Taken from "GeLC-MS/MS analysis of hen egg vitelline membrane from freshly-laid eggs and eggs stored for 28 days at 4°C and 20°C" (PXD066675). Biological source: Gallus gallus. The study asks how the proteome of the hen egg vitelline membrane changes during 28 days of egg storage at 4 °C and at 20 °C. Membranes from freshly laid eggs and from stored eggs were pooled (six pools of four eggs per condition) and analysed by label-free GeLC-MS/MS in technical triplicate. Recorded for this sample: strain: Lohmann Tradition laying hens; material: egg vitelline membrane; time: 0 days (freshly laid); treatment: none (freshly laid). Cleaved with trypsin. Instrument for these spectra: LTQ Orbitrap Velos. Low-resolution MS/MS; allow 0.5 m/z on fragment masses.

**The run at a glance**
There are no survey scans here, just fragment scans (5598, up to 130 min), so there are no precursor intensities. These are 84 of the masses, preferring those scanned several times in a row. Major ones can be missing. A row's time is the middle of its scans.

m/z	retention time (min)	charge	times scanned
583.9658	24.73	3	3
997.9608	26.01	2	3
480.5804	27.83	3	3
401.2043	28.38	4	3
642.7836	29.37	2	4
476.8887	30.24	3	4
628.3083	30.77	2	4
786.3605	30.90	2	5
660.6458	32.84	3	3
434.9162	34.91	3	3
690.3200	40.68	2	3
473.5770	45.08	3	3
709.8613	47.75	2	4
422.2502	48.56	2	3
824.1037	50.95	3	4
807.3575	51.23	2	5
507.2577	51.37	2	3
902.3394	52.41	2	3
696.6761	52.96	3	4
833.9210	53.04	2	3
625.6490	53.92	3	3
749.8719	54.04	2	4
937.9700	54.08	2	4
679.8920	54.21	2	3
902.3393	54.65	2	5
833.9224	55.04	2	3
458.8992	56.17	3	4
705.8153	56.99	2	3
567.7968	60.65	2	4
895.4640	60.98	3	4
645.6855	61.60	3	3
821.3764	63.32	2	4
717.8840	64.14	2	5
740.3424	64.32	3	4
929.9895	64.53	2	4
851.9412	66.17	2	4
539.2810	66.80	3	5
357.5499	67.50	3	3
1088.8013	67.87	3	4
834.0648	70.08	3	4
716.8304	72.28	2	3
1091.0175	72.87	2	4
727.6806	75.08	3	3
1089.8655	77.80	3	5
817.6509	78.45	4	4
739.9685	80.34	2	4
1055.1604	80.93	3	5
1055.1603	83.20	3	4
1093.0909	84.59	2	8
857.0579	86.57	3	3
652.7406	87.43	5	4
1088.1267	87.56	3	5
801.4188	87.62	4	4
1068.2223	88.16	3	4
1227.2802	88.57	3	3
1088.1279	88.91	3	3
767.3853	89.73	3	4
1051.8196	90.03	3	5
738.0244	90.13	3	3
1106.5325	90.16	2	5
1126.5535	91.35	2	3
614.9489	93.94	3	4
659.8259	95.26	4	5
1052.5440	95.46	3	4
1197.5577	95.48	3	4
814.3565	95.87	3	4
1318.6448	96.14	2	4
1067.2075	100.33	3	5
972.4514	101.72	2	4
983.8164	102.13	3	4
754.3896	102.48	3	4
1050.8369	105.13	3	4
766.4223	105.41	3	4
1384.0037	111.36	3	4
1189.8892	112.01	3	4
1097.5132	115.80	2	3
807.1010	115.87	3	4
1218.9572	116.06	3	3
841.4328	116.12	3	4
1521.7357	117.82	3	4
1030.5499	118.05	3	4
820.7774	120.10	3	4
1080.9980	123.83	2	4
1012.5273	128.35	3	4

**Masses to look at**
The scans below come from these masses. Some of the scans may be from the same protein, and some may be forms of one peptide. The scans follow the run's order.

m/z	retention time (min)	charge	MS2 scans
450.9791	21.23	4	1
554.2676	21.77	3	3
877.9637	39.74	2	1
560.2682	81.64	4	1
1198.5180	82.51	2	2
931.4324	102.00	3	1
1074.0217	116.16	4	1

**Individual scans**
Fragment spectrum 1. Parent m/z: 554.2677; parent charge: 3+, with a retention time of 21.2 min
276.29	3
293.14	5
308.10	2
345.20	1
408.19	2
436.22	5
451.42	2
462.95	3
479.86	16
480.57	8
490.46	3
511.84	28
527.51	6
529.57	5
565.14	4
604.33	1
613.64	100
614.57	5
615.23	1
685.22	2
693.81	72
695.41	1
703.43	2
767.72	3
Putative peptide: AGM[Oxidation]C[Carbamidomethyl]PAVGSSPTRPTR
Certainty: 99%
Protein: WAP four-disulfide core domain 2 (WFDC2, A0A8V0YTD7)
Fragment matches:
- y9 2+, 479.86
- y11 2+, 565.14
- y12 2+, 613.64
- y14 3+, 511.84
- b4, 436.22
- b6, 604.33
- b7, 703.43
- y13 2+ or b14 2+, 693.81

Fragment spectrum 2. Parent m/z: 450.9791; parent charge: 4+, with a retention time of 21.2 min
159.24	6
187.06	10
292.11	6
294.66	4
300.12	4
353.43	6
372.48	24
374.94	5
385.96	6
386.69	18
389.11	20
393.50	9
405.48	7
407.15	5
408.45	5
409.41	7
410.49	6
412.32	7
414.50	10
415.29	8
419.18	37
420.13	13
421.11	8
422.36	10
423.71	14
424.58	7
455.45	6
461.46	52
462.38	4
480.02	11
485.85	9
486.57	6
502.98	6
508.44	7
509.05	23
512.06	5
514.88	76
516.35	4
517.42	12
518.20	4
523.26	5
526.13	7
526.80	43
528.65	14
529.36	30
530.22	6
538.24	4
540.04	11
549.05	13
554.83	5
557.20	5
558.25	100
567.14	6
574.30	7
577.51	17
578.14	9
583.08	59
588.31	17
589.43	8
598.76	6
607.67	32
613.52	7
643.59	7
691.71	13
Putative peptide: AGMC[Carbamidomethyl]PAVGSSPTRPTRR
Certainty: 99%
Protein: WAP four-disulfide core domain 2 (WFDC2, A0A8V0YTD7)
Fragment matches:
- y4, 529.36
- y8 2+, 485.85
- y10 2+, 558.25
- y11 2+, 607.67
- y13 2+, 691.71
- y13 3+, 461.46
- y14 3+, 514.88
- y16 3+, 577.51
- b5, 517.42
- b6, 588.31
- y10 3+ or b8 2+, 372.48
- y4 isotope, 530.22
- b6 isotope, 589.43

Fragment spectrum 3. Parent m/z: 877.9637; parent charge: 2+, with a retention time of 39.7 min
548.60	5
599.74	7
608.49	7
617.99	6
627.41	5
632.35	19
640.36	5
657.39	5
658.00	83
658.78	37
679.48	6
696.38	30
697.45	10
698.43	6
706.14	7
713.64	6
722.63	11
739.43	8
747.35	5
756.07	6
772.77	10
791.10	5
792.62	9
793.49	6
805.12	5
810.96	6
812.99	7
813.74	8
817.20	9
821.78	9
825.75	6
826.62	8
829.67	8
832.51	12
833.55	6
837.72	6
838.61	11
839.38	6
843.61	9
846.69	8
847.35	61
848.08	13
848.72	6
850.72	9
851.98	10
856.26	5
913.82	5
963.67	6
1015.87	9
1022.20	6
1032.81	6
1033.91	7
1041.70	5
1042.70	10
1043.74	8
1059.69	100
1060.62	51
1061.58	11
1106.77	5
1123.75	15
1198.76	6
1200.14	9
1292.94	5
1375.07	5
Putative peptide: LPTEVRPGLC[Carbamidomethyl]PATSTR
Certainty: 99%
Protein: WAP four-disulfide core domain 2 (WFDC2, A0A8V0YTD7)
Fragment matches:
- y6, 632.35
- y7, 792.62
- y10, 1059.69
- y11 2+, 608.49
- y12 2+, 658.00
- y13 2+, 722.63
- y15 2+, 821.78
- b6, 696.38
- b8, 850.72
- b9, 963.67
- b10, 1123.75
- y10-H2O, 1041.70
- y10-NH3, 1042.70
- y11-NH3, 1198.76
- b6-NH3, 679.48
- b8-H2O, 832.51
- b10-NH3, 1106.77
- b6 isotope, 697.45
- y10-NH3 isotope, 1043.74
- y10 isotope, 1060.62

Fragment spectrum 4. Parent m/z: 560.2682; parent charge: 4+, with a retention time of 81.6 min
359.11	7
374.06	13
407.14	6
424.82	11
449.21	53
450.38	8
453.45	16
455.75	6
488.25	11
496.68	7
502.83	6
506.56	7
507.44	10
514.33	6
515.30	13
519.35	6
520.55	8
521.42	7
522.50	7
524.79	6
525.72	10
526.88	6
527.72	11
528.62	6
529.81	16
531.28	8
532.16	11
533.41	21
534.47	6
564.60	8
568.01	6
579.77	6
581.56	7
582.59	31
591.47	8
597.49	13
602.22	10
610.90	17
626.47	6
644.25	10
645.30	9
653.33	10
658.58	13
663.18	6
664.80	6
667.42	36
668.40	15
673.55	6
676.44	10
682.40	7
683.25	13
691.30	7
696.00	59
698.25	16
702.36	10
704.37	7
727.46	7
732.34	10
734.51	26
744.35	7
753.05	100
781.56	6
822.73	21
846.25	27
Putative peptide: no reliable match

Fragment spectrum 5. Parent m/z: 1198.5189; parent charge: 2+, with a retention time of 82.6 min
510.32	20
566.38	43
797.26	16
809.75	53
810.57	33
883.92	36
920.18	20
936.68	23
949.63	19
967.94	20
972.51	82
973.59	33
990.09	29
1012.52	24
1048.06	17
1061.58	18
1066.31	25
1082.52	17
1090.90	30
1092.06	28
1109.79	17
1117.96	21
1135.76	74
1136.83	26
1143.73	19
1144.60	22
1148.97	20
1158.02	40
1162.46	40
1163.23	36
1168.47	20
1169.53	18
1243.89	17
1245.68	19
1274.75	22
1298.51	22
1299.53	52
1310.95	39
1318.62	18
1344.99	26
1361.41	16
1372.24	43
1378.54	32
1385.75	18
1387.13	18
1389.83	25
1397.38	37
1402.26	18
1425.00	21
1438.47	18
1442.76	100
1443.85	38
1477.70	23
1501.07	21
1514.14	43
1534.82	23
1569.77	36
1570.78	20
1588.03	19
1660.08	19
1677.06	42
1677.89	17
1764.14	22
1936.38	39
Putative peptide: ITC[Carbamidomethyl]SGGGSYAGSYYYGWYQQK
Certainty: 99%
Protein: Ig-like domain-containing protein (A0A8V0ZZJ1)
Fragment matches:
- y4, 566.38
- y6, 809.75
- y7, 972.51
- y8, 1135.76
- y10, 1385.75
- y11, 1442.76
- y12, 1514.14
- y13, 1677.06
- y14, 1764.14
- b15, 1588.03
- b10-H2O, 936.68
- b15-H2O, 1569.77
- b14 or y11-H2O, 1425.00
- y6 isotope, 810.57
- y7 isotope, 973.59
- y8 isotope, 1136.83
- y11 isotope, 1443.85
- b15-H2O isotope, 1570.78
- y13 isotope, 1677.89

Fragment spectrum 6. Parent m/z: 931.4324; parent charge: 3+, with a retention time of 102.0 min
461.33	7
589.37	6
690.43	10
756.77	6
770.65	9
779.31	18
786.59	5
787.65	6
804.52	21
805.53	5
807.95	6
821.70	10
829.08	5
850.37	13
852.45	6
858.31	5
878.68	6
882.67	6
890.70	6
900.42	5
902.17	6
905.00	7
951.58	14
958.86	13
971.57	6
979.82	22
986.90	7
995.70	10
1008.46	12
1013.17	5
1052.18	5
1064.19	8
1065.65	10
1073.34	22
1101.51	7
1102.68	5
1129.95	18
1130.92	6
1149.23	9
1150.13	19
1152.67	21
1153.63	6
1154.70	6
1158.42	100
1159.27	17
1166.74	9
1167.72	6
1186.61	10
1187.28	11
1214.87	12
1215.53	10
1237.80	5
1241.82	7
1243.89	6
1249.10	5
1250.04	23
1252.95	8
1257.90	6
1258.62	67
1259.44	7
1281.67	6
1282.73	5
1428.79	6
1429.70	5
Putative peptide: [Carbamidomethyl]-GYSLGNWVC[Carbamidomethyl]AAKFESNFNTQATNR
Certainty: 50%
Alternative assignments: GYSLGNWVC[Carbamidomethyl]AAK[Carbamidomethyl]FESNFNTQATNR [10%]; something unlisted [40%]
Localization is not certain.
Protein: Lysozyme C (LYZ, P00698), if the peptide is right
Fragment matches for the leading candidate:
- y4, 461.33
- y5, 589.37
- y6, 690.43
- y7, 804.52
- y8, 951.58
- y9, 1065.65
- y10, 1152.67
- y11, 1281.67
- y12, 1428.79
- y13 2+, 779.31
- y15 2+, 850.37
- y17 2+, 979.82
- y19 2+, 1129.95
- y20 2+, 1158.42
- y21 2+, 1214.87
- b18 2+, 1052.18
- b20 2+, 1166.74
- y20-H2O 2+, 1149.23
- y10 isotope, 1153.63
- y11 isotope, 1282.73
- y12 isotope, 1429.70

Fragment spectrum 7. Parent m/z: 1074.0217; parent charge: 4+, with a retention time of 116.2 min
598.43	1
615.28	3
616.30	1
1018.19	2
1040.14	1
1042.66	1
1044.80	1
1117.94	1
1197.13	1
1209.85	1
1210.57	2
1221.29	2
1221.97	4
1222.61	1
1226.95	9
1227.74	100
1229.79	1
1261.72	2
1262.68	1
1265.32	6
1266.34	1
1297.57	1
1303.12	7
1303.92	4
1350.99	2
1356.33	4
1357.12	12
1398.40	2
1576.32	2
Putative peptide: NLC[Carbamidomethyl]NIPC[Carbamidomethyl]SALLSSDITASVNC[Carbamidomethyl]AKKIVSDGNGMNAWVAWR
Certainty: 60%
Alternative assignments: something unlisted [40%]
Protein: Lysozyme C (LYZ, P00698), if the peptide is right
Fragment matches:
- y11, 1261.72
- y34 3+, 1226.95
- y37 3+, 1356.33
- b5, 615.28
- b25-H2O 2+, 1357.12
- b5 isotope, 616.30
- y11 isotope, 1262.68

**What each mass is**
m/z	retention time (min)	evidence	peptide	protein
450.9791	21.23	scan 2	AGMC[Carbamidomethyl]PAVGSSPTRPTRR	WFDC2
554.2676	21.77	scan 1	AGM[Oxidation]C[Carbamidomethyl]PAVGSSPTRPTR	WFDC2
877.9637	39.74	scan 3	LPTEVRPGLC[Carbamidomethyl]PATSTR	WFDC2
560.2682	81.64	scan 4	unassigned	-
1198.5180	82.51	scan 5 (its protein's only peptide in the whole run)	ITC[Carbamidomethyl]SGGGSYAGSYYYGWYQQK	Ig-like domain-containing protein (A0A8V0ZZJ1) (rests on one peptide)
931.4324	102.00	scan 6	[Carbamidomethyl]-GYSLGNWVC[Carbamidomethyl]AAKFESNFNTQATNR (uncertain)	LYZ, if the peptide is right
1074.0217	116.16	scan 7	NLC[Carbamidomethyl]NIPC[Carbamidomethyl]SALLSSDITASVNC[Carbamidomethyl]AKKIVSDGNGMNAWVAWR (uncertain)	LYZ, if the peptide is right

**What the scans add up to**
- Scans 1, 2 and 3: 3 peptides of WAP four-disulfide core domain 2 (WFDC2, A0A8V0YTD7). These scans cover residues 59-75 and 230-245 of its 282 residues.